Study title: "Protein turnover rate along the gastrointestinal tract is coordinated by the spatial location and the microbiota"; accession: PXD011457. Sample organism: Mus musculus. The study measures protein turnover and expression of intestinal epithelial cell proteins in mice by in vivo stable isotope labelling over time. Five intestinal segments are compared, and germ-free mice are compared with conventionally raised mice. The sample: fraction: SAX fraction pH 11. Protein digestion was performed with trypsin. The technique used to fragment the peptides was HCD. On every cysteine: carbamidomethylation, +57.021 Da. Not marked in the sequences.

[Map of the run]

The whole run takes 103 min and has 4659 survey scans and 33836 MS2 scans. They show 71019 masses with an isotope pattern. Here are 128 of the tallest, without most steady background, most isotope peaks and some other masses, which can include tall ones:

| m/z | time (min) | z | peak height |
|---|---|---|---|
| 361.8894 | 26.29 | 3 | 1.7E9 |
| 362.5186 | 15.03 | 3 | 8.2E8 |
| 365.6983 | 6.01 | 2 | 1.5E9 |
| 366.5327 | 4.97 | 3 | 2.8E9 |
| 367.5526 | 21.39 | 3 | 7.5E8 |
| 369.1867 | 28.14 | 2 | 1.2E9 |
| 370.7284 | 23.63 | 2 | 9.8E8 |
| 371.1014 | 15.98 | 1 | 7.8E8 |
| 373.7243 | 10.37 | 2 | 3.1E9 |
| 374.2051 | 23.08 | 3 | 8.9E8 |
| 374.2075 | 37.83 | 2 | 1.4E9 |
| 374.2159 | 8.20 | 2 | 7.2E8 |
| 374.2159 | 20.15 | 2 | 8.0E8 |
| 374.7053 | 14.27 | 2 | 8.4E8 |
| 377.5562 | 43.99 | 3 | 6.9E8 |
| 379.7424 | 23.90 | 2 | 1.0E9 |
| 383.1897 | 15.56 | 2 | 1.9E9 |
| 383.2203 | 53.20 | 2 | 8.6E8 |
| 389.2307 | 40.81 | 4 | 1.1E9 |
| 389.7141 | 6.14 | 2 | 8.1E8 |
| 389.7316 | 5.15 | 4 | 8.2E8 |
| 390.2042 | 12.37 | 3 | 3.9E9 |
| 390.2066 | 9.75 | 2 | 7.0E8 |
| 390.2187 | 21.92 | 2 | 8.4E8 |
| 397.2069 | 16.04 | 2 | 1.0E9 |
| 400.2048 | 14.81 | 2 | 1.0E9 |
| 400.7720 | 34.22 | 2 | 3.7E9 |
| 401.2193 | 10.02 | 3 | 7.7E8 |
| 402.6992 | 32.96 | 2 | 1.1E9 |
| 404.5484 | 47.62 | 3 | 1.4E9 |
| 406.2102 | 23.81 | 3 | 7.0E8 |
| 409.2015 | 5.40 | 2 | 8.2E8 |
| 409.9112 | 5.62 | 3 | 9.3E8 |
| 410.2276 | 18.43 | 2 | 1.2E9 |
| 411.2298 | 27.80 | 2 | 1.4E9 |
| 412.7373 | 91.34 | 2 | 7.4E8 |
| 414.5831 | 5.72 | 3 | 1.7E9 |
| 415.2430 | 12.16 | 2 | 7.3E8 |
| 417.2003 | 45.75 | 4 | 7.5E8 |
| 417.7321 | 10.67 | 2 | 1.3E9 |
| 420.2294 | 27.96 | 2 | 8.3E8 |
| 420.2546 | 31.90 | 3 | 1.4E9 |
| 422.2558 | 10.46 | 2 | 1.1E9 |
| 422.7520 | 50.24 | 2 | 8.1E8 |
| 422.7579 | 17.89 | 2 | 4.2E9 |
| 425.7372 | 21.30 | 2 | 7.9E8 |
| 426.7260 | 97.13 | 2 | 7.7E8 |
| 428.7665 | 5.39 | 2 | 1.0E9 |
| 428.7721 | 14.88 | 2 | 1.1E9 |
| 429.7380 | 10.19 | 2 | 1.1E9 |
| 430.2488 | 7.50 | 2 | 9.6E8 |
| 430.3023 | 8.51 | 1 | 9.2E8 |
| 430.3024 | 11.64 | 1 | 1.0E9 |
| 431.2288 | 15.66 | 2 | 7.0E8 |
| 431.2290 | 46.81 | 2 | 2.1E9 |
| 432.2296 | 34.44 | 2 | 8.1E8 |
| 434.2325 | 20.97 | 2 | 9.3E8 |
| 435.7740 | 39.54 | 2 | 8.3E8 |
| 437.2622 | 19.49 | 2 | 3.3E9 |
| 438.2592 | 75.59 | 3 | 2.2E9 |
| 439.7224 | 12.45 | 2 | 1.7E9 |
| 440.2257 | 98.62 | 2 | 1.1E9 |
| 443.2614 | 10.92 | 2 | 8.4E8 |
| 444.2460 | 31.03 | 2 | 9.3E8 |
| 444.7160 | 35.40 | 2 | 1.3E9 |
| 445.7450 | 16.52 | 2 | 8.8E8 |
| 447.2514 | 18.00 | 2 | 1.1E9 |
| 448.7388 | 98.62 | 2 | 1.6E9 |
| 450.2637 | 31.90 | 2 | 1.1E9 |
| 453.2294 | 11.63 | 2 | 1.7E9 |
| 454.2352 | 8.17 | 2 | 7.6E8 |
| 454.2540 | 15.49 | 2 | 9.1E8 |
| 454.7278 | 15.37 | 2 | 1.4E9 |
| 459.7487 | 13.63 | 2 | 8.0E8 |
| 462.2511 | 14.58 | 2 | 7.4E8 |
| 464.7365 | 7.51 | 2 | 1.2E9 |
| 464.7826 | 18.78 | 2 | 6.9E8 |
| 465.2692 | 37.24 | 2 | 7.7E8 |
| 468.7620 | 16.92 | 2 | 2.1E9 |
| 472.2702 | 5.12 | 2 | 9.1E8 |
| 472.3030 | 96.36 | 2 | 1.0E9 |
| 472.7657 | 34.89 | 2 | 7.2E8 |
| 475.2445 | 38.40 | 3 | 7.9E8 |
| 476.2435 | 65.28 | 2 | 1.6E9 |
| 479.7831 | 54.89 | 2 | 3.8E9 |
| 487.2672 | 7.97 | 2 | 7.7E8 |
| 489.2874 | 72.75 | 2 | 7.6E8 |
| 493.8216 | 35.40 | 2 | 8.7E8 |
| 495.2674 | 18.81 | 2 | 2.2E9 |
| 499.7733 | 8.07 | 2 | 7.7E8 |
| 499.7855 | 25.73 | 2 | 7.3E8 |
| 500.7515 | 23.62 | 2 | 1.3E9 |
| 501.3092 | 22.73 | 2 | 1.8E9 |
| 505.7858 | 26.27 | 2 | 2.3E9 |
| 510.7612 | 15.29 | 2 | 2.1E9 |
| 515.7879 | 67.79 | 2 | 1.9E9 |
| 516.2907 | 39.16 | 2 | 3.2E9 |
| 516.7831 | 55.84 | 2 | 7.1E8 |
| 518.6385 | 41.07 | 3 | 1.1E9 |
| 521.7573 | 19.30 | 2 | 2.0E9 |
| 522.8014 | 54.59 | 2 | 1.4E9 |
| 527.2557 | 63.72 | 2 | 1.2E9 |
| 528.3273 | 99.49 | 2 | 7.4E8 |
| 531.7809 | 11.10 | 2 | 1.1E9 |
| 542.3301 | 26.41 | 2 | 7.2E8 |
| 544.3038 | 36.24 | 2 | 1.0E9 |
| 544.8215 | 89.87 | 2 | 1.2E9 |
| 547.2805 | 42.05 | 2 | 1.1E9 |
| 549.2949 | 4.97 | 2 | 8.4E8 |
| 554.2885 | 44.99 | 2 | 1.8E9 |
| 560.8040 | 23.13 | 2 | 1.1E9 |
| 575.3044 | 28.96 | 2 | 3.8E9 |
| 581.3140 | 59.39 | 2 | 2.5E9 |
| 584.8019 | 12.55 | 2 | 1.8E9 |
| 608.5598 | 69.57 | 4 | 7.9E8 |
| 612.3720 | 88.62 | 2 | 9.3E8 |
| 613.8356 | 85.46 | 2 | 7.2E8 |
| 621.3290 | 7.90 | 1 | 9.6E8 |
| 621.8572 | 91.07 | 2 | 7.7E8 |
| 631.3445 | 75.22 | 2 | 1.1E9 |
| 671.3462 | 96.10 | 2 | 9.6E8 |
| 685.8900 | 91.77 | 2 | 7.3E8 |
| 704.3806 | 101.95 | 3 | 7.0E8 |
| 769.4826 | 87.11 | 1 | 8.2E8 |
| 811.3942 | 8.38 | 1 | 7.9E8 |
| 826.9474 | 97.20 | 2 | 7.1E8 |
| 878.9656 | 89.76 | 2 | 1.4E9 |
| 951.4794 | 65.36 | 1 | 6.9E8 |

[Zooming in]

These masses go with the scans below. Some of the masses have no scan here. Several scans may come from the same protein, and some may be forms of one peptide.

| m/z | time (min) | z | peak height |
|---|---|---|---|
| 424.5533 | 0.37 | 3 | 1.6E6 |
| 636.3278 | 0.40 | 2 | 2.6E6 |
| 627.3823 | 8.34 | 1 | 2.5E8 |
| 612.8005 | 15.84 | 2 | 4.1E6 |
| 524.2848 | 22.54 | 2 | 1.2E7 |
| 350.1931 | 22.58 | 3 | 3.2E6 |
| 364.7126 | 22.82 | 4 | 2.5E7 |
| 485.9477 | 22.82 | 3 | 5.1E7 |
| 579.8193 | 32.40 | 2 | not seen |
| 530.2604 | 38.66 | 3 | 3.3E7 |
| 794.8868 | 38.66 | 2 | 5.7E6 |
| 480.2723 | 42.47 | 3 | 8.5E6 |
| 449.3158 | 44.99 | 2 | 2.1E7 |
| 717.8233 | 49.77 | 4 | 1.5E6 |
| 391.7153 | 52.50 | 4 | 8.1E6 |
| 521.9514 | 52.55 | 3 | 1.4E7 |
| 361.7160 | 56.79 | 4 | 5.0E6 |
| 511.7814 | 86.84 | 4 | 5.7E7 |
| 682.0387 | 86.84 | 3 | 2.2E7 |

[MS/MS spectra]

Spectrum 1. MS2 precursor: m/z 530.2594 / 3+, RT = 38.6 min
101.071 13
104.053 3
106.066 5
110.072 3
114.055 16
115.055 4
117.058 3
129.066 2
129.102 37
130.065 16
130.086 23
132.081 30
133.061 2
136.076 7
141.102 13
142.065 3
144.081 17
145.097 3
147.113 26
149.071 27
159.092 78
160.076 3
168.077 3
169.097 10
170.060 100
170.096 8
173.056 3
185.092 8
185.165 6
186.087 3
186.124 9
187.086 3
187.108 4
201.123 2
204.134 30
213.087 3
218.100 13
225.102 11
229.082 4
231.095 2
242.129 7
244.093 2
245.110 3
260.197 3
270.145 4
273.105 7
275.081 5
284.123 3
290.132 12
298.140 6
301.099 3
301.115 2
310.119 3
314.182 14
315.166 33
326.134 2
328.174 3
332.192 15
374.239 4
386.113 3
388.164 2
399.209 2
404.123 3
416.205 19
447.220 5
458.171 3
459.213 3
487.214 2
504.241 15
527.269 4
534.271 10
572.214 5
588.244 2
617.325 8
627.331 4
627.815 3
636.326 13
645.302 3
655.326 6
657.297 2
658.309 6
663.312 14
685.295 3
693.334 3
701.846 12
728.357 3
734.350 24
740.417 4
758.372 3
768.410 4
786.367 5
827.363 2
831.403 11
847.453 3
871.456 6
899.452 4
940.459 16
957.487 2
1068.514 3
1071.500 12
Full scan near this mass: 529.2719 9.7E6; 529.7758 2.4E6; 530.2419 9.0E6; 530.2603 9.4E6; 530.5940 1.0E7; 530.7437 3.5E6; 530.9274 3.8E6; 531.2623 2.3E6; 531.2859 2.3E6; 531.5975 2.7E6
Candidate sequences:
1. WMGNRAQQLGDQGK, 99%
Source protein: Phosphopentomutase (Pgm2, Q7TSV4)
Explained peaks: imm. W = 159.092; y1-H2O = 129.102; y3-NH3 = 315.166; y2 = 204.134; y1 = 147.113; y1-NH3 = 130.086; y5 = 504.241; y3 = 332.192; y3-H2O = 314.182; imm. Q = 101.071; y12 2+ = 636.326; y13 2+ = 701.846; a2 = 290.132; y2-H2O = 186.124; y6 = 617.325; y4 = 447.220; y2-NH3 = 187.108; int MGNR = 459.213; y7-NH3 = 728.357; y12-NH3 2+ = 627.815; imm. M = 104.053; int GNR = 328.174; b9-NH3 = 1068.514; b7-NH3 = 827.363; int GNRA = 399.209; y5-NH3 = 487.214; int GDQ = 301.115

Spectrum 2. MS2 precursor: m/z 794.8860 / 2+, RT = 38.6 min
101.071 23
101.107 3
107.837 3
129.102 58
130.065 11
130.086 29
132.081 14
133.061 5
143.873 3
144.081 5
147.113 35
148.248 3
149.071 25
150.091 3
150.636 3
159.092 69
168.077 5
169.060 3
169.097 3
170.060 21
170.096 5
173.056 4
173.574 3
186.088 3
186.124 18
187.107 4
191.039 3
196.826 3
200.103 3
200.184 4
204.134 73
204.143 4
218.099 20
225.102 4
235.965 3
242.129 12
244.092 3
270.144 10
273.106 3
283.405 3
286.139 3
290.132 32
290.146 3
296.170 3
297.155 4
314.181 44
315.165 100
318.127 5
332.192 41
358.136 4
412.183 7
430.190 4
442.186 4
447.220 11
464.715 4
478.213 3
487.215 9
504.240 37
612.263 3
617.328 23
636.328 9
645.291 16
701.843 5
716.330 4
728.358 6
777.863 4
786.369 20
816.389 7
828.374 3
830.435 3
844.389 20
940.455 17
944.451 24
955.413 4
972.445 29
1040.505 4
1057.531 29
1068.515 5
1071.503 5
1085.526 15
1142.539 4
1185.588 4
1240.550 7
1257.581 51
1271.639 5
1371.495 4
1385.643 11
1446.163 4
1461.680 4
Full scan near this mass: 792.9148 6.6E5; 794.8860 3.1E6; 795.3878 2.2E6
The same neutral mass as scan 1, in a different charge state and at about the same time. The peaks in common include that scan's y1, y2, y3, y4, y5, y6, y12 2+ and y13 2+.
Candidate sequences:
1. WMGNRAQQLGDQGK, 99%
Source protein: Phosphopentomutase (Pgm2, Q7TSV4)
Explained peaks: y3-NH3 = 315.165; y2 = 204.134; imm. W = 159.092; y1-H2O = 129.102; b11 = 1257.581; y3-H2O = 314.181; y3 = 332.192; y5 = 504.240; y1 = 147.113; a2 = 290.132; b8 = 972.445; y1-NH3 = 130.086; a9 = 1057.531; a8 = 944.451; y6 = 617.328; imm. Q = 101.071; b7 = 844.389; parent-NH3 2+ = 786.369; y2-H2O = 186.124; b5 = 645.291; b9 = 1085.526; y4 = 447.220; b12 = 1385.643; y5-NH3 = 487.215; y12 2+ = 636.328; a7 = 816.389; b11-NH3 = 1240.550; y7-NH3 = 728.358; y12 = 1271.639; y13 2+ = 701.843; b2 = 318.127; b9-NH3 = 1068.515; b10 = 1142.539; int GDQG = 358.136; b6 = 716.330; int GD = 173.056; y2-NH3 = 187.107; y4-NH3 = 430.190; b8-NH3 = 955.413; b8-NH3 2+ = 478.213; int AQ = 200.103; imm. K = 101.107; int QG = 186.088; int DQ = 244.092; int LGD = 286.139

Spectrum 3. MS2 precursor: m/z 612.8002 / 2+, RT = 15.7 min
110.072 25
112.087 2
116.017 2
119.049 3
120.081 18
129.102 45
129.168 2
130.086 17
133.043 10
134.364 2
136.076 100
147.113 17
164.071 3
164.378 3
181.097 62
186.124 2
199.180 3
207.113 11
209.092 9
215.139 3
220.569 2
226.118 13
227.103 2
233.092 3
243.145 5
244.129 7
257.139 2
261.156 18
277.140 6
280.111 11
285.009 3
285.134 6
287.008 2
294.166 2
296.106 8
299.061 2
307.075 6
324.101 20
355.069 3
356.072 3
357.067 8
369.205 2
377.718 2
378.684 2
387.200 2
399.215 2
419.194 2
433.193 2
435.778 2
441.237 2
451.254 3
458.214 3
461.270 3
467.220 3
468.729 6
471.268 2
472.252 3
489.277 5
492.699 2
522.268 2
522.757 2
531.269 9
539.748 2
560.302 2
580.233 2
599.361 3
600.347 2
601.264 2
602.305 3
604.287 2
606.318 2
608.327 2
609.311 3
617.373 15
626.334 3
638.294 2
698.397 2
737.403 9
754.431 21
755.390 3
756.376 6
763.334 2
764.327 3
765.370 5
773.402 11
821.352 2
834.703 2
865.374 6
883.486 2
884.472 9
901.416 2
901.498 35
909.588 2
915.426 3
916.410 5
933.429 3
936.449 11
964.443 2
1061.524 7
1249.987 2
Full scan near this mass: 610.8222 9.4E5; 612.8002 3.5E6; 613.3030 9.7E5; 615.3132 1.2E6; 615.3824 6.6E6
Candidate sequences:
1. YCFHRTVNK, 99%
Source protein: Phosphopentomutase (Pgm2, Q7TSV4)
Explained peaks: imm. Y = 136.076; y1-H2O = 129.102; y7 = 901.498; imm. H = 110.072; y6 = 754.431; b2 = 324.101; imm. F = 120.081; y2 = 261.156; y1 = 147.113; y1-NH3 = 130.086; y5 = 617.373; a7 = 936.449; imm. C(cam) = 133.043; y6-NH3 = 737.403; y8 2+ = 531.269; y7-NH3 = 884.472; a2 = 296.106; y2-NH3 = 244.129; y8 = 1061.524; b6 = 865.374; int FH = 285.134; y2-H2O = 243.145; b5 = 764.327; y7 2+ = 451.254; y4 = 461.270; y5-H2O = 599.361; y8-NH3 2+ = 522.757; int FH-CO = 257.139; b8 2+ = 539.748; y7-H2O = 883.486; int RTVN = 471.268; imm. R-NH3 = 112.087; b7 = 964.443; int CFHR = 601.264; y5-NH3 = 600.347; y6-NH3 2+ = 369.205; int HR = 294.166; y8-H2O 2+ = 522.268; y6 2+ = 377.718; parent-NH3 2+ = 604.287; int FHR = 441.237; b6 2+ = 433.193

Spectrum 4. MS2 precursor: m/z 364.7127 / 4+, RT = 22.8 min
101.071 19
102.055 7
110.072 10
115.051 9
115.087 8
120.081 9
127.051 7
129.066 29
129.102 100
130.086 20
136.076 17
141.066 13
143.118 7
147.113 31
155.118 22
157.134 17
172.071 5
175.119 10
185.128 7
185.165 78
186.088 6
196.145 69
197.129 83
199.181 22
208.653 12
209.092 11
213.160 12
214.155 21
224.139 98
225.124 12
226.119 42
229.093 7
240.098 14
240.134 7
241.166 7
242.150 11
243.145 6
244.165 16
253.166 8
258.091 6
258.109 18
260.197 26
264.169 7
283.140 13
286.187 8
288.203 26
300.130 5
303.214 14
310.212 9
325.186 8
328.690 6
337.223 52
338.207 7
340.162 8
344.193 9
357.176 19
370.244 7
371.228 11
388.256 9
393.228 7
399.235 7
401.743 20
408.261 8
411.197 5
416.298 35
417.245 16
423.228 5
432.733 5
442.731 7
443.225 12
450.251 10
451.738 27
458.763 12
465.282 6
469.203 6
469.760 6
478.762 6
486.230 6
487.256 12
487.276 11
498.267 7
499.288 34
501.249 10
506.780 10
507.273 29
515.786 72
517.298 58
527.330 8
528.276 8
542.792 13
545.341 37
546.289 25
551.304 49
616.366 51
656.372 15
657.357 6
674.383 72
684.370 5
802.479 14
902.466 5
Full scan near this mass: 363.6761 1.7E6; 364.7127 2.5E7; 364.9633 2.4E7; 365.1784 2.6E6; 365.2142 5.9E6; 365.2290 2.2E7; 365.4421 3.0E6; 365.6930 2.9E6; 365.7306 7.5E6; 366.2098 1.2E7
Candidate sequences:
1. QLIAGGNKEELRK, 99%
Source protein: Phosphopentomutase (Pgm2, Q7TSV4)
Explained peaks: y1-H2O = 129.102; b2-H2O = 224.139; y5 = 674.383; y9 2+ = 515.786; b3-H2O = 337.223; y10 2+ = 551.304; y4 = 545.341; y3 = 416.298; y1 = 147.113; y9-NH3 2+ = 507.273; int AG = 129.066; a2 = 214.155; y6 2+ = 401.743; y1-NH3 = 130.086; a1 = 101.071; int IA-CO = 157.134; y5-H2O = 656.372; y2 = 303.214; y6 = 802.479; y10-NH3 2+ = 542.792; b2-NH3 = 225.124; y7 2+ = 458.763; y3 2+ = 208.653; b2 = 242.150; y8 2+ = 487.276; y7-NH3 2+ = 450.251; y9-H2O 2+ = 506.780; int GG = 115.051; y9 3+ = 344.193; b4-H2O = 408.261; y8 3+ = 325.186; int EELR = 528.276; y4-H2O = 527.330; y2-NH3 = 286.187; imm. E = 102.055; int IA = 185.128; int GGN = 229.093; b3-NH3 = 338.207; y6-NH3 2+ = 393.228; y4-H2O 2+ = 264.169; int ELR = 399.235; y8-NH3 2+ = 478.762; int NK = 243.145; y5-H2O 2+ = 328.690; int AGG = 186.088; b5-H2O = 465.282; y5-NH3 = 657.357; int AGGN = 300.130; int GN = 172.071

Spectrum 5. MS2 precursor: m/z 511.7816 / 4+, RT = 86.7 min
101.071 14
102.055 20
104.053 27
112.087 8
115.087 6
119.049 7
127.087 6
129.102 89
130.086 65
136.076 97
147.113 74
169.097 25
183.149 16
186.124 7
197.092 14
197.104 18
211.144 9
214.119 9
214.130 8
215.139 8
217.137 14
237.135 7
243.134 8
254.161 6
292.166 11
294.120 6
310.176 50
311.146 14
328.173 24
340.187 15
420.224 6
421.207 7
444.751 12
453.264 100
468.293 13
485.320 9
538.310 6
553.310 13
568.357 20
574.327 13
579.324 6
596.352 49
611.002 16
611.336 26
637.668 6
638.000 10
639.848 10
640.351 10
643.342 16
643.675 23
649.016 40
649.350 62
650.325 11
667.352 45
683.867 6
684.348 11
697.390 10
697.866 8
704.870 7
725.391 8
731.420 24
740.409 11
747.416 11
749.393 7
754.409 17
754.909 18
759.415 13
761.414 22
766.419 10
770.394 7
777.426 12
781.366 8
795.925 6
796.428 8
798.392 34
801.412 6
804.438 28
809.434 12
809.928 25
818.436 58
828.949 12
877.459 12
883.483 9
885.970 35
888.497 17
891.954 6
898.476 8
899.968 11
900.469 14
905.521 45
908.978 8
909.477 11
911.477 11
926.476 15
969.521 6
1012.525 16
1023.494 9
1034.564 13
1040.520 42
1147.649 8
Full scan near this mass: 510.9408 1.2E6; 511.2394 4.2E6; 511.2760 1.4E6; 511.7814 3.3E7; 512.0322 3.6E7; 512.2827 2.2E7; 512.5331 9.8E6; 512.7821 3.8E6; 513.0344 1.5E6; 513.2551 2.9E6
Candidate sequences:
1. VNGRPLEMIEPRTLQYK, 99%
Source protein: Small ribosomal subunit protein uS9 (Rps16, P14131)
Explained peaks: y7 2+ = 453.264; imm. Y = 136.076; y1-H2O = 129.102; y1 = 147.113; y1-NH3 = 130.086; y16 3+ isotope = 649.350; y2 = 310.176; int PRTLQ = 596.352; y7 = 905.521; y16 3+ = 649.016; imm. M = 104.053; y15 3+ isotope = 611.336; int NGR = 328.173; imm. E = 102.055; y7-NH3 = 888.497; y15 3+ = 611.002; int PLE = 340.187; b2-NH3 = 197.092; imm. Q = 101.071; int PRTLQY = 759.415; int PRTL = 468.293; y8 = 1034.564; y9 2+ = 574.327; y7-NH3 2+ = 444.751; y13 2+ = 809.434; y2-H2O = 292.166; b7 = 766.419; y10 2+ isotope = 640.351; y10 2+ = 639.848; b2 = 214.119; imm. R-NH3 = 112.087; y9 = 1147.649; b7-NH3 = 749.393; y3-NH3 = 421.207; a2 = 186.124; y3-H2O = 420.224

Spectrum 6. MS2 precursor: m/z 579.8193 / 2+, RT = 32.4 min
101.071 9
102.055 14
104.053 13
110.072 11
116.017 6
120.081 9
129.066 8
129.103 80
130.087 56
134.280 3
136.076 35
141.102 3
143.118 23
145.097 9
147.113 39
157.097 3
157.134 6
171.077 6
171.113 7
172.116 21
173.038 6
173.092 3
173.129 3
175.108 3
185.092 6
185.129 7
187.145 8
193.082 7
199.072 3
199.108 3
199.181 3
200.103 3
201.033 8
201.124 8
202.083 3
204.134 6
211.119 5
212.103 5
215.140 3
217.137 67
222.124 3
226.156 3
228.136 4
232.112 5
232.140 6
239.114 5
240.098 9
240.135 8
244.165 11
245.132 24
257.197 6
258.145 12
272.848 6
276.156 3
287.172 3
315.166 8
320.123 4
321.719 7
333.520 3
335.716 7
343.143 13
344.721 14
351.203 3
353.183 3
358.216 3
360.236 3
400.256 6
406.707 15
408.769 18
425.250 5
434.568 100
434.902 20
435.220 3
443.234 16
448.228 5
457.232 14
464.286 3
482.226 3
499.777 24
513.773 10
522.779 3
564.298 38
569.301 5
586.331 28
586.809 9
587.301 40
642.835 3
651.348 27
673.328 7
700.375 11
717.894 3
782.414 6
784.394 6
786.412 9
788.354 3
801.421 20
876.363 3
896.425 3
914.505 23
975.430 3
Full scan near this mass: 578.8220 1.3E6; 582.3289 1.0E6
Candidate sequences:
1. MILTNPEGRK, 99%
Source protein: Receptor-type tyrosine-protein phosphatase kappa (Ptprk, P35822)
Explained peaks: y1-H2O = 129.103; a2 = 217.137; y1-NH3 = 130.087; y1 = 147.113; y5 = 586.331; b2 = 245.132; y8 = 914.505; y7 = 801.421; imm. E = 102.055; imm. M = 104.053; y6 = 700.375; y7-NH3 = 784.394; y5-NH3 = 569.301; y3 = 360.236; b3 = 358.216

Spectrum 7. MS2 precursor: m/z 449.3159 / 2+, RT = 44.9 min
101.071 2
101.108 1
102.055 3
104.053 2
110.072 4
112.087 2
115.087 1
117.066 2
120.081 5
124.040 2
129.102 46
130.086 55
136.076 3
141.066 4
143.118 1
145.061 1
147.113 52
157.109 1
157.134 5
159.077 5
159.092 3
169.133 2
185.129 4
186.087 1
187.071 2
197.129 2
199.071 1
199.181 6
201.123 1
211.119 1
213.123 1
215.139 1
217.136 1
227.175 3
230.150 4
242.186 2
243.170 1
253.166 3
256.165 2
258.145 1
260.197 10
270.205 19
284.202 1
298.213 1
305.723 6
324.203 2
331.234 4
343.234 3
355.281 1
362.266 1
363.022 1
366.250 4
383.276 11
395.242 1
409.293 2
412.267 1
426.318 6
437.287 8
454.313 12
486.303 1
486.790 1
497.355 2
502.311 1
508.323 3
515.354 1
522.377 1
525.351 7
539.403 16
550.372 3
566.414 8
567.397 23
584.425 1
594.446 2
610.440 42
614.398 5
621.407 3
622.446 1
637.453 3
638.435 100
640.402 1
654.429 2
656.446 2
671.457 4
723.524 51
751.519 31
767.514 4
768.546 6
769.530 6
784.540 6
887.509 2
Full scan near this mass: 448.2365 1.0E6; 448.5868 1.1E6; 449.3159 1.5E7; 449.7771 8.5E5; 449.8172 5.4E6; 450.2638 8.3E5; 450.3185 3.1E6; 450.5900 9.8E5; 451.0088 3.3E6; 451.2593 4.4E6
Candidate sequences:
1. ILRAIALK, 99%
Source protein: Phosphopentomutase (Pgm2, Q7TSV4)
Explained peaks: b6 = 638.435; y1-NH3 = 130.086; y1 = 147.113; a7 = 723.524; y1-H2O = 129.102; a6 = 610.440; b7 = 751.519; b5 = 567.397; a5 = 539.403; b4 = 454.313; b3 = 383.276; y2 = 260.197; b4-NH3 = 437.287; a4 = 426.318; y7 = 784.540; a2 = 199.181; int AI-CO = 157.134; int AI = 185.129; b3-NH3 = 366.250; y7-NH3 = 767.514; y6 = 671.457; y3 = 331.234; b6-NH3 = 621.407; b2 = 227.175; b5-NH3 = 550.372; imm. R-NH3 = 112.087; y2-H2O = 242.186; y6-NH3 = 654.429; int AIA = 256.165; imm. K = 101.108; y5 = 515.354; int RAIA = 412.267; b5 2+ = 284.202; y2-NH3 = 243.170; a3 = 355.281; int IAL = 298.213

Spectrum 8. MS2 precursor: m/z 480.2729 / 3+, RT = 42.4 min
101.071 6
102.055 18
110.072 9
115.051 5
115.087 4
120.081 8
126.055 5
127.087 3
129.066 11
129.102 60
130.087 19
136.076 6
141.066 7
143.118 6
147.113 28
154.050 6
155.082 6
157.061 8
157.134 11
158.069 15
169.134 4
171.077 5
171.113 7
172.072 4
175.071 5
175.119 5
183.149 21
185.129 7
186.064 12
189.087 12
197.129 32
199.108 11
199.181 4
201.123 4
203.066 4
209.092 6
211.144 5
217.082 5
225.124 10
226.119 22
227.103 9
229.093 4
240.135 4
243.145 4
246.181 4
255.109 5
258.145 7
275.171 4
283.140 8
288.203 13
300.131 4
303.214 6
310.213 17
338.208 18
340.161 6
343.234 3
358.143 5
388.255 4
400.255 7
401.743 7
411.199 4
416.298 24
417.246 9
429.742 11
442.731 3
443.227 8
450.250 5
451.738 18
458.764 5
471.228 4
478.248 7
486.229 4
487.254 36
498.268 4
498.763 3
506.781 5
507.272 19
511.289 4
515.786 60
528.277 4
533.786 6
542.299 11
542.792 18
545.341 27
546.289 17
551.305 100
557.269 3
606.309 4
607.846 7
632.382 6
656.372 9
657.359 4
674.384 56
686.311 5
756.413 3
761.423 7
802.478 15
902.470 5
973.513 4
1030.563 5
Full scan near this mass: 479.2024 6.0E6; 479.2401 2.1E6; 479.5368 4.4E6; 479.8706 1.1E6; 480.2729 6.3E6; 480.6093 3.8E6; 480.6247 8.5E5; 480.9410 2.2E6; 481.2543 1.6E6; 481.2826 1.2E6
Relative to scan 4, this peptide measures about 17.02 Da lighter. Recurring here: scan 4's y3, y4, y5, y6, y6 2+, y7 2+, y9 2+ and y10 2+. Moved by the same mass: scan 4's b2 to 225.124.
Candidate sequences:
1. [-17.0265]-QLIAGGNKEELRK, 99%
Source protein: Phosphopentomutase (Pgm2, Q7TSV4)
Explained peaks: y10 2+ = 551.305; y9 2+ = 515.786; y1-H2O = 129.102; y5 = 674.384; a2 = 197.129; y1 = 147.113; y4 = 545.341; y3 = 416.298; y9-NH3 2+ = 507.272; y1-NH3 = 130.087; b3 = 338.208; y10-NH3 2+ = 542.792; imm. E = 102.055; a3 = 310.213; y6 = 802.478; y10-H2O 2+ = 542.299; int AG = 129.066; int IA-CO = 157.134; b2 = 225.124; y5-H2O = 656.372; y11 2+ = 607.846; int KE = 258.145; y6 2+ = 401.743; int IA = 185.129; y2 = 303.214; imm. Q = 101.071; y9-H2O 2+ = 506.781; int GG = 115.051; y9 = 1030.563; y7 2+ = 458.764; y7-NH3 2+ = 450.250; int EELR = 528.277; y5-NH3 = 657.359; int AGGN = 300.131; int GGN = 229.093; int KE-H2O = 240.135; int NK = 243.145; int GN = 172.072

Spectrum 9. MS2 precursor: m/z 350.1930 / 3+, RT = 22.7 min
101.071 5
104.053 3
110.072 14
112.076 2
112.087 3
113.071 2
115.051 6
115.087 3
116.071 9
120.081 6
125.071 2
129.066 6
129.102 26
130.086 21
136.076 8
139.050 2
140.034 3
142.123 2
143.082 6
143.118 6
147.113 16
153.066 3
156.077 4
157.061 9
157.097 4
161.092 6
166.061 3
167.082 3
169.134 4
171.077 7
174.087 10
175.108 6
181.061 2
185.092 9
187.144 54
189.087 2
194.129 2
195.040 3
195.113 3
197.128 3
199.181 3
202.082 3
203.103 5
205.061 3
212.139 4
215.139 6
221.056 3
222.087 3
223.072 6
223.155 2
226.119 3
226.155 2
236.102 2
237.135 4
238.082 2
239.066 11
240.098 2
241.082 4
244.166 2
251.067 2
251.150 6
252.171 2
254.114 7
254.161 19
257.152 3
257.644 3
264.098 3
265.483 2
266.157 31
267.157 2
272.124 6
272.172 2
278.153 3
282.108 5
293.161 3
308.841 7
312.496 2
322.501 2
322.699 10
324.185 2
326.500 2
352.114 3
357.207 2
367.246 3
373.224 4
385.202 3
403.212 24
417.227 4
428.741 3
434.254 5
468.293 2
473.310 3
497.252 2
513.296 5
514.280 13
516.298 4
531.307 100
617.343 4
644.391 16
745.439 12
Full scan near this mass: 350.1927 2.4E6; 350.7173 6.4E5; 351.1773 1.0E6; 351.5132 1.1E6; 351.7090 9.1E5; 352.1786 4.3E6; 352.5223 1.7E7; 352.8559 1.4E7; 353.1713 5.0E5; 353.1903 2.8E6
Candidate sequences:
1. NSTTLPRMK selected as M+1, 99%
Source protein: Vasodilator-stimulated phosphoprotein (Vasp, P70460)
Explained peaks: y4 = 531.307; y4 2+ = 266.157; y1-H2O = 129.102; y1-NH3 = 130.086; y1 = 147.113; y5 = 644.391; y4-NH3 = 514.280; y6 = 745.439; a2 = 174.087; y5 2+ = 322.699; y4-H2O = 513.296; y3 = 434.254; y6 2+ = 373.224; y3-NH3 = 417.227; imm. M = 104.053; y2 = 278.153; b2 = 202.082; int PRM = 385.202; imm. R-NH3 = 112.087; y4-NH3 2+ = 257.644; int LPR = 367.246; int TLPR = 468.293

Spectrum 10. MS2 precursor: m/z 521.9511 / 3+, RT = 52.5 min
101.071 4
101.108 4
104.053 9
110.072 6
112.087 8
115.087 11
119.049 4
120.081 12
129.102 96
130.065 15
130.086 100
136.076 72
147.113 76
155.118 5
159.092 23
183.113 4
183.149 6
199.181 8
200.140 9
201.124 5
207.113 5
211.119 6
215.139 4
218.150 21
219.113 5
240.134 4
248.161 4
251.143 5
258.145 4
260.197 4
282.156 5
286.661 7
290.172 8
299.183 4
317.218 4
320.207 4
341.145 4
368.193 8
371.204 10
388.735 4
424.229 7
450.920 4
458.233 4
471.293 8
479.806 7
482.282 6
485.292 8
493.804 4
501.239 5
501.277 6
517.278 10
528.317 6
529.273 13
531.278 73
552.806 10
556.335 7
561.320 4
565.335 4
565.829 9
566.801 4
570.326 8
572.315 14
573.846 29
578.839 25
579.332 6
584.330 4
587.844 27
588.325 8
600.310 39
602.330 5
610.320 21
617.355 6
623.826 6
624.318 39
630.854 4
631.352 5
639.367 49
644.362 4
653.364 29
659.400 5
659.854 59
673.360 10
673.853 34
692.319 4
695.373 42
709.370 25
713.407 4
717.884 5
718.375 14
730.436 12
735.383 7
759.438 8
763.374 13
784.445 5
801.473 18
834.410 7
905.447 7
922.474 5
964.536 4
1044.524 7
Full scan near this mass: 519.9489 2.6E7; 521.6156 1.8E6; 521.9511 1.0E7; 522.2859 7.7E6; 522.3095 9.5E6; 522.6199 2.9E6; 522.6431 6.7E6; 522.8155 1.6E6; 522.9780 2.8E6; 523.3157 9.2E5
Candidate sequences:
1. VDRSAAYAARWVAK, 99%
Source protein: S-adenosylmethionine synthase isoform type-2 (Mat2a, Q3THS6) (or a close relative)
Explained peaks: y1-NH3 = 130.086; y1-H2O = 129.102; y1 = 147.113; b10 2+ = 531.278; imm. Y = 136.076; b11 2+ = 624.318; b6 = 600.310; b12 2+ = 673.853; b13 2+ = 709.370; imm. W = 159.092; y2 = 218.150; y7 = 801.473; a6 = 572.315; b7 = 763.374; b5 = 529.273; y6 = 730.436; b3 = 371.204; y2-H2O = 200.140; imm. R-NH3 = 112.087; y11-H2O 2+ = 588.325; b10-NH3 = 1044.524; b8 = 834.410; a7 = 735.383; b9 = 905.447; a5 = 501.277; y2-NH3 = 201.124; y7-NH3 = 784.445; y5 = 659.400; y8 = 964.536; int AAR = 299.183; y3 = 317.218; y6-NH3 = 713.407; b4 = 458.233; imm. K = 101.108

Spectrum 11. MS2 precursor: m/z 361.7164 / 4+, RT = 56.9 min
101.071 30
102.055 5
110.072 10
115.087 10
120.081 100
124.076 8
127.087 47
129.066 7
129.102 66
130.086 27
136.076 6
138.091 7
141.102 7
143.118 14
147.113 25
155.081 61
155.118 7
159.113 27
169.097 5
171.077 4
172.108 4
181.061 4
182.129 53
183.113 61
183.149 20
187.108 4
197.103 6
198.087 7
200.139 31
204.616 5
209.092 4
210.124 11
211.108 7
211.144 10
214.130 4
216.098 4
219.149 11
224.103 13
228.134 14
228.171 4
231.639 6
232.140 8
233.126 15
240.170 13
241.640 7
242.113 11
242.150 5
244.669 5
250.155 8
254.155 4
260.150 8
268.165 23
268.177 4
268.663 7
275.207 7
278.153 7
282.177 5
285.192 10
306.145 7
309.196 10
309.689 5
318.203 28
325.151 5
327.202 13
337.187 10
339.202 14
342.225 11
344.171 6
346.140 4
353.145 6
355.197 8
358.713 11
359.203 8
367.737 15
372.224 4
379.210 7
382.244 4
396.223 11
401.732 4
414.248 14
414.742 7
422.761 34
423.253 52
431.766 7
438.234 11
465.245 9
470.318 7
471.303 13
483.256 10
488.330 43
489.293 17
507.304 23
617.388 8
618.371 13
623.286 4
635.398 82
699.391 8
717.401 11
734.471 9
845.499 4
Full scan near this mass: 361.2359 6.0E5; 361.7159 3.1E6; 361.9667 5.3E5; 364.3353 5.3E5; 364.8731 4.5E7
Candidate sequences:
1. GPLQSVQVFGRKK, 99%
Source protein: Small ribosomal subunit protein uS9 (Rps16, P14131)
Explained peaks: imm. F = 120.081; y5 = 635.398; y1-H2O = 129.102; b2 = 155.081; y7-NH3 2+ = 423.253; a2 = 127.087; y4 = 488.330; int VQ-CO = 200.139; imm. Q = 101.071; y5 2+ = 318.203; int SV-CO = 159.113; y1-NH3 = 130.086; y1 = 147.113; b3 = 268.165; int PL-CO = 183.149; int FGRK = 489.293; y6 2+ = 367.737; int VQ = 228.134; int PLQ = 339.202; int VQV = 327.202; y5-NH3 = 618.371; a3 = 240.170; y4-NH3 = 471.303; int GRK = 342.225; b4 = 396.223; int PL = 211.144; b5 = 483.256; y6 = 734.471; b5-H2O = 465.245; b3-H2O = 250.155; int QS-H2O = 198.087; y2 = 275.207; y4-H2O = 470.318; y7 2+ = 431.766; y4 2+ = 244.669; y5-NH3 2+ = 309.689; int SV-H2O = 169.097; int LQ = 242.150; int GR = 214.130; int QS = 216.098; int SV = 187.108; y7-NH3 = 845.499

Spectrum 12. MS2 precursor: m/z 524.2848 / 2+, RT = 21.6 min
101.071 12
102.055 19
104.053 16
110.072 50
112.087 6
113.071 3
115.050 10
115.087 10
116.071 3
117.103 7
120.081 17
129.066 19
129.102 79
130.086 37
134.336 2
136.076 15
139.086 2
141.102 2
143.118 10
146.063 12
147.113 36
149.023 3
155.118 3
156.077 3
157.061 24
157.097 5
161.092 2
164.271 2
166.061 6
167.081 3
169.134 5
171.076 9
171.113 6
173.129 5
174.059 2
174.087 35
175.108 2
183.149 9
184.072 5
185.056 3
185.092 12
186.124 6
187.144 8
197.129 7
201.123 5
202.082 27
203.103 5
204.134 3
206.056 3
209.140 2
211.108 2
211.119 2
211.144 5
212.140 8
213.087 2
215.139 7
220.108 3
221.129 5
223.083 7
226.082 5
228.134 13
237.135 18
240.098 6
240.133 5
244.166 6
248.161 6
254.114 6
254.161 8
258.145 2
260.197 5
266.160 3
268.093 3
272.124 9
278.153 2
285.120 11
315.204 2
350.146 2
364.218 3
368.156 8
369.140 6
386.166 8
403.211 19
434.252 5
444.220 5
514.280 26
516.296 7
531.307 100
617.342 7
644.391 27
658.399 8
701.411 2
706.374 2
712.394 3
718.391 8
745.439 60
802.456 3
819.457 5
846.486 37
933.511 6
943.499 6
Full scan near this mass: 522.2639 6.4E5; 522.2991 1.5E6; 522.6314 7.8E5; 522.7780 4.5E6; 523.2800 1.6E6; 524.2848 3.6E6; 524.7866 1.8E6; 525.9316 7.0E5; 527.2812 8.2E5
Candidate sequences:
1. NSTTLPRMK, 99%
Source protein: Vasodilator-stimulated phosphoprotein (Vasp, P70460)
Explained peaks: y4 = 531.307; y1-H2O = 129.102; y6 = 745.439; y1-NH3 = 130.086; y7 = 846.486; y1 = 147.113; a2 = 174.087; y5 = 644.391; b2 = 202.082; y4-NH3 = 514.280; imm. M = 104.053; int TT-H2O = 185.092; b3-H2O = 285.120; int LP-CO = 183.149; int TL-CO = 187.144; int PR = 254.161; b4-H2O = 386.166; int TL = 215.139; int TL-H2O = 197.129; imm. R-NH3 = 112.087; y8 = 933.511; int TT = 203.103; y3 = 434.252; int LP = 211.144; b2-H2O = 184.072; b2-NH3 = 185.056; y4 2+ = 266.160; y6-H2O 2+ = 364.218; int TT-CO = 175.108; y2 = 278.153

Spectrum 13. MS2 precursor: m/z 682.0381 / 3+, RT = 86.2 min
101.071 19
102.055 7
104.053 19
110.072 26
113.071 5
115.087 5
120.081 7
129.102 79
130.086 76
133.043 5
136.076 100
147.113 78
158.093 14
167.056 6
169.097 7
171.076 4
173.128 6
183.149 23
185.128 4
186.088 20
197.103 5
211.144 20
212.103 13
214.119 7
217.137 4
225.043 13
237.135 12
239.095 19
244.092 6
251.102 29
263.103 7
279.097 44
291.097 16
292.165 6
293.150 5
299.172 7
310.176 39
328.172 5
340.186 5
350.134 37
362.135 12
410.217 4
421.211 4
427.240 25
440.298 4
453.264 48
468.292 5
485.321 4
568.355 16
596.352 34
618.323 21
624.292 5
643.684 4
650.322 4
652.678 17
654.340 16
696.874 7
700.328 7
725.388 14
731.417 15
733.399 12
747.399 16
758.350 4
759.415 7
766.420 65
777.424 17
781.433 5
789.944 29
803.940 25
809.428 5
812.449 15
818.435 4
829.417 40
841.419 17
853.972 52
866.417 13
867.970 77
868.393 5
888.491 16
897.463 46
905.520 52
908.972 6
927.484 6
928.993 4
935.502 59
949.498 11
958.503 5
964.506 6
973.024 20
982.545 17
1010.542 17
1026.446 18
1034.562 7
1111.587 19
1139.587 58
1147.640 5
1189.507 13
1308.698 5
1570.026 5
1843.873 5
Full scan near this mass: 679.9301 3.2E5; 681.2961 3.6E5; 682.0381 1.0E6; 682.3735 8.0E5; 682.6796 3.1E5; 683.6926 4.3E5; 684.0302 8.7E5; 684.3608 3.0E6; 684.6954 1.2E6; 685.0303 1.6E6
Same neutral mass as scan 5, in a different charge state. Shared peaks include that scan's b2, b7, y1, y2, y7, y7 2+, y8 and y9.
Candidate sequences:
1. VNGRPLEMIEPRTLQYK, 99%
Source protein: Small ribosomal subunit protein uS9 (Rps16, P14131)
Explained peaks: imm. Y = 136.076; y1-H2O = 129.102; y1 = 147.113; b15 2+ = 867.970; y1-NH3 = 130.086; b7 = 766.420; b10 = 1139.587; y7 = 905.520; y7 2+ = 453.264; b8 = 897.463; y2 = 310.176; int PRTLQ = 596.352; b14 2+ = 803.940; b4 = 427.240; int PL-CO = 183.149; y16 2+ = 973.024; int PL = 211.144; a10 = 1111.587; imm. M = 104.053; imm. Q = 101.071; a9 = 982.545; b9 = 1010.542; y7-NH3 = 888.491; b13 2+ = 747.399; b16 2+ = 949.498; imm. E = 102.055; b2 = 214.119; y8 = 1034.562; int PRTLQY = 759.415; b12 2+ = 696.874; y16-NH3 2+ = 964.506; y2-H2O = 292.165; y9 = 1147.640; int NGR = 328.172; int PRTL = 468.292; int PLE = 340.186; y2-NH3 = 293.150; y3-NH3 = 421.211; b4-NH3 = 410.217

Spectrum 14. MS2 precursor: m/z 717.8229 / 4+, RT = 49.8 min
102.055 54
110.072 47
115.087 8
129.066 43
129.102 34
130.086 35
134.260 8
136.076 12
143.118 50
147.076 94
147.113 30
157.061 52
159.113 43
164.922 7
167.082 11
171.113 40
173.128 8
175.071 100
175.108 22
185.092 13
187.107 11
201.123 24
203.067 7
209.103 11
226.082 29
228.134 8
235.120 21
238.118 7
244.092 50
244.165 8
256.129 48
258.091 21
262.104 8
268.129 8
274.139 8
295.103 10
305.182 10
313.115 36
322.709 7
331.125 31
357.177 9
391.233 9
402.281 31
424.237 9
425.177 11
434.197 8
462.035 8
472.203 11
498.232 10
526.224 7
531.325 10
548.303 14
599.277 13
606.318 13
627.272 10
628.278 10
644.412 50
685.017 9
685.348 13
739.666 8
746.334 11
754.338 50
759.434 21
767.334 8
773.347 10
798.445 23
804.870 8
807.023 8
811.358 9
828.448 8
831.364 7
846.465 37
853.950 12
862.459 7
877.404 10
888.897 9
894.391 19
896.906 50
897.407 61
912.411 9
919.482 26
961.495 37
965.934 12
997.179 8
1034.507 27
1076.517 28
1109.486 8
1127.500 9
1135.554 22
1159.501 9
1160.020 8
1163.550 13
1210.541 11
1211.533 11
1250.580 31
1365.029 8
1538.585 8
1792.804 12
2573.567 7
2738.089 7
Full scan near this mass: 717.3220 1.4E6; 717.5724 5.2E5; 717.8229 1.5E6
Candidate sequences:
1. SSSSVTTSEAHPSTPCSSDDSDLERVK selected as M+2, 99%
Source protein: Vasodilator-stimulated phosphoprotein (Vasp, P70460)
Explained peaks: b2 = 175.071; a2 = 147.076; y16 2+ isotope = 897.407; imm. E = 102.055; b2-H2O = 157.061; b3-H2O = 244.092; y5 = 644.412; y16 2+ = 896.906; y13 2+ = 754.338; int SSV-H2O = 256.129; imm. H = 110.072; int SV-CO = 159.113; y8 = 961.495; y7 = 846.465; y1-NH3 = 130.086; y1-H2O = 129.102; b4-H2O = 331.125; y3 = 402.281; y11 = 1250.580; y1 = 147.113; y9 = 1076.517; int VT = 201.123; int PC = 258.091; y6 = 759.434; int HP = 235.120; y10 = 1163.550; int PS = 185.092; y16 = 1792.804; int SEAH = 425.177; int AH = 209.103; int SV = 187.107; int PS-H2O = 167.082; y4 = 531.325; y21 3+ = 773.347; y21 2+ = 1159.501; y22 3+ = 807.023; int VT-CO = 173.128; b3 = 262.104; int SSV = 274.139; y7-H2O = 828.448; y20 3+ = 739.666; y14 2+ = 804.870; int SD = 203.067; y5 2+ = 322.709

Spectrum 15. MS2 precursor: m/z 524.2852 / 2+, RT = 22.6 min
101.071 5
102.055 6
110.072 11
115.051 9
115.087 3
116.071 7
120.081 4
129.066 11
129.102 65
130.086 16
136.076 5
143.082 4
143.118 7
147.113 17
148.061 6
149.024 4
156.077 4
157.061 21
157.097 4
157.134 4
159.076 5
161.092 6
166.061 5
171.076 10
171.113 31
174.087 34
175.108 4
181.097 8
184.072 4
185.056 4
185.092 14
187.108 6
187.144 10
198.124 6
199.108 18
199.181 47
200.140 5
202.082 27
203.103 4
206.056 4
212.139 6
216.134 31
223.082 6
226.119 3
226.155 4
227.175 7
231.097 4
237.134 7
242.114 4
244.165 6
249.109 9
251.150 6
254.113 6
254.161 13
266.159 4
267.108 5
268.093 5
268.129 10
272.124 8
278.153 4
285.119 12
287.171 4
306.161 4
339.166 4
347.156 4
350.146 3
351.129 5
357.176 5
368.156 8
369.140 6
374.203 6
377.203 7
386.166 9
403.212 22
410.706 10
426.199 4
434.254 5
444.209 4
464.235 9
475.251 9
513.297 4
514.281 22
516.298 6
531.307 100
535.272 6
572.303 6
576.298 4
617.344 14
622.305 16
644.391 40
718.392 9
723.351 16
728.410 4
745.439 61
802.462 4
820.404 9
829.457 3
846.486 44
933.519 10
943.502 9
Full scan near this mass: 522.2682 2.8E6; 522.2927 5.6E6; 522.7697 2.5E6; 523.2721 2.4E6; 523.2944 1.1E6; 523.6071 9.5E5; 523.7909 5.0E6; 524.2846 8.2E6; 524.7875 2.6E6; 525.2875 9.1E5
The same precursor as scan 12. Recurring here: that scan's y2, y3, y4, y4 2+, y5, y6, y7 and y8.
Candidate sequences:
1. NSTTLPRMK, 99%
Source protein: Vasodilator-stimulated phosphoprotein (Vasp, P70460)
Explained peaks: y4 = 531.307; y1-H2O = 129.102; y6 = 745.439; y7 = 846.486; y5 = 644.391; a2 = 174.087; b2 = 202.082; y4-NH3 = 514.281; y1 = 147.113; y1-NH3 = 130.086; b3-H2O = 285.119; y8 = 933.519; b4-H2O = 386.166; y3 = 434.254; b2-H2O = 184.072; y4 2+ = 266.159; b2-NH3 = 185.056; y6-NH3 = 728.410; y2 = 278.153; y4-H2O = 513.297; y7-NH3 = 829.457

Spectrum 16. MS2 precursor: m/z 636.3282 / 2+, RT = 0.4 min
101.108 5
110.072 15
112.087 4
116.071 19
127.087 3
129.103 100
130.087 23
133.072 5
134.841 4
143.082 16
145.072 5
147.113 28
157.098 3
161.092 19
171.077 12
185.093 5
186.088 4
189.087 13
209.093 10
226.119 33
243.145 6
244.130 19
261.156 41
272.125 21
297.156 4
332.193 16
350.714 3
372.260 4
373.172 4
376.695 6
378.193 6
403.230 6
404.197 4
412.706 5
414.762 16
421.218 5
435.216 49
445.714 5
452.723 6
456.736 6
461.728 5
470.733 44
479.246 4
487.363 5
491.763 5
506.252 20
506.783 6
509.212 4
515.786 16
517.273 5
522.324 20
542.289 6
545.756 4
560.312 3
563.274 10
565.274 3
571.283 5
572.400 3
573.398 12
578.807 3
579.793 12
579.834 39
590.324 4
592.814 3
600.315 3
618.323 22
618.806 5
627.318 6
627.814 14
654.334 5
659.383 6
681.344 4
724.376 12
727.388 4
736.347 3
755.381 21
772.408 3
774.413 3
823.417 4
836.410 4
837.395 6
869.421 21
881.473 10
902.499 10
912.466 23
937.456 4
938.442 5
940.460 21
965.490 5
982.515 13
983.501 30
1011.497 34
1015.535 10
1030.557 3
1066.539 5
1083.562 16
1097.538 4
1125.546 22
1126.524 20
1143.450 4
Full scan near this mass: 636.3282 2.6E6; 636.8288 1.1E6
Candidate sequences:
1. STTTARHNAANK, 99%
Source protein: Serine/threonine-protein kinase mTOR (Mtor, Q9JLN9)
Explained peaks: y1-H2O = 129.103; b8 2+ = 435.216; b9 2+ = 470.733; y2 = 261.156; b10 = 1011.497; a10 = 983.501; y1 = 147.113; y1-NH3 = 130.087; a9 = 912.466; b6 = 618.323; b11 = 1125.546; b9 = 940.460; b3-H2O = 272.125; b8 = 869.421; b7 = 755.381; b10 2+ = 506.252; y2-NH3 = 244.130; a2 = 161.092; y3 = 332.193; int AA = 143.082; y10 = 1083.562; imm. H = 110.072; parent-NH3 2+ = 627.814; b2 = 189.087; y9 = 982.515; b2-H2O = 171.077; b11 2+ = 563.274; y8 = 881.473; y4 = 403.230; y10 2+ = 542.289; y2-H2O = 243.145; b7 2+ = 378.193; parent-H2O 2+ = 627.318; y9-NH3 = 965.490; y5 = 517.273; y10-NH3 = 1066.539; y9 2+ = 491.763; y6 = 654.334; imm. K = 101.108; b9-H2O 2+ = 461.728; int NA = 186.088; a7 = 727.388; int ARHN = 479.246; b4-H2O = 373.172; a6 = 590.324; imm. R-NH3 = 112.087; y11 2+ = 592.814; b6-H2O = 600.315

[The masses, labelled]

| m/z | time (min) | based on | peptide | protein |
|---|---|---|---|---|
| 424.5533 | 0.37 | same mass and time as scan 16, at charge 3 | STTTARHNAANK | Mtor |
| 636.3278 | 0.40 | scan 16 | STTTARHNAANK | Mtor |
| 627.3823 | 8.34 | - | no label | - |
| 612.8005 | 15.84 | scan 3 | YCFHRTVNK | Pgm2 |
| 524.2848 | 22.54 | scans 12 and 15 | NSTTLPRMK | Vasp |
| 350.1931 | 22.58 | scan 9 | NSTTLPRMK selected as M+1 | Vasp |
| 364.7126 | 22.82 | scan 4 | QLIAGGNKEELRK | Pgm2 |
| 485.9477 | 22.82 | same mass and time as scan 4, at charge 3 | QLIAGGNKEELRK | Pgm2 |
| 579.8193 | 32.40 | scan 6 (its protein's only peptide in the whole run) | MILTNPEGRK | Ptprk (rests on one peptide) |
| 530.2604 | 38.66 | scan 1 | WMGNRAQQLGDQGK | Pgm2 |
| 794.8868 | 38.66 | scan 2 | WMGNRAQQLGDQGK | Pgm2 |
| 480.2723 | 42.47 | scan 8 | [-17.0265]-QLIAGGNKEELRK | Pgm2 |
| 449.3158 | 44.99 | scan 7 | ILRAIALK | Pgm2 |
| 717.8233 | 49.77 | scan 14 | SSSSVTTSEAHPSTPCSSDDSDLERVK selected as M+2 | Vasp |
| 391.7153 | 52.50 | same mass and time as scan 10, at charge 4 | VDRSAAYAARWVAK | Mat2a (or a close relative) |
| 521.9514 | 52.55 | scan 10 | VDRSAAYAARWVAK | Mat2a (or a close relative) |
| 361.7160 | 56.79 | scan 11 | GPLQSVQVFGRKK | Rps16 |
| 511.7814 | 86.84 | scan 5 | VNGRPLEMIEPRTLQYK | Rps16 |
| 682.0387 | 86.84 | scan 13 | VNGRPLEMIEPRTLQYK | Rps16 |

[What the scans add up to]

- Scans 1, 2, 3, 4, 7 and 8: 4 peptides of Phosphopentomutase (Pgm2, Q7TSV4). These scans cover residues 45-57, 244-252, 391-398 and 412-425 of its 620 residues.
- Scans 5, 11 and 13: 2 peptides of Small ribosomal subunit protein uS9 (Rps16, P14131). These scans cover residues 5-17 and 34-50 of its 146 residues.
- Scans 9, 12, 14 and 15: 2 peptides of Vasodilator-stimulated phosphoprotein (Vasp, P70460). These scans cover residues 308-343 of its 375 residues.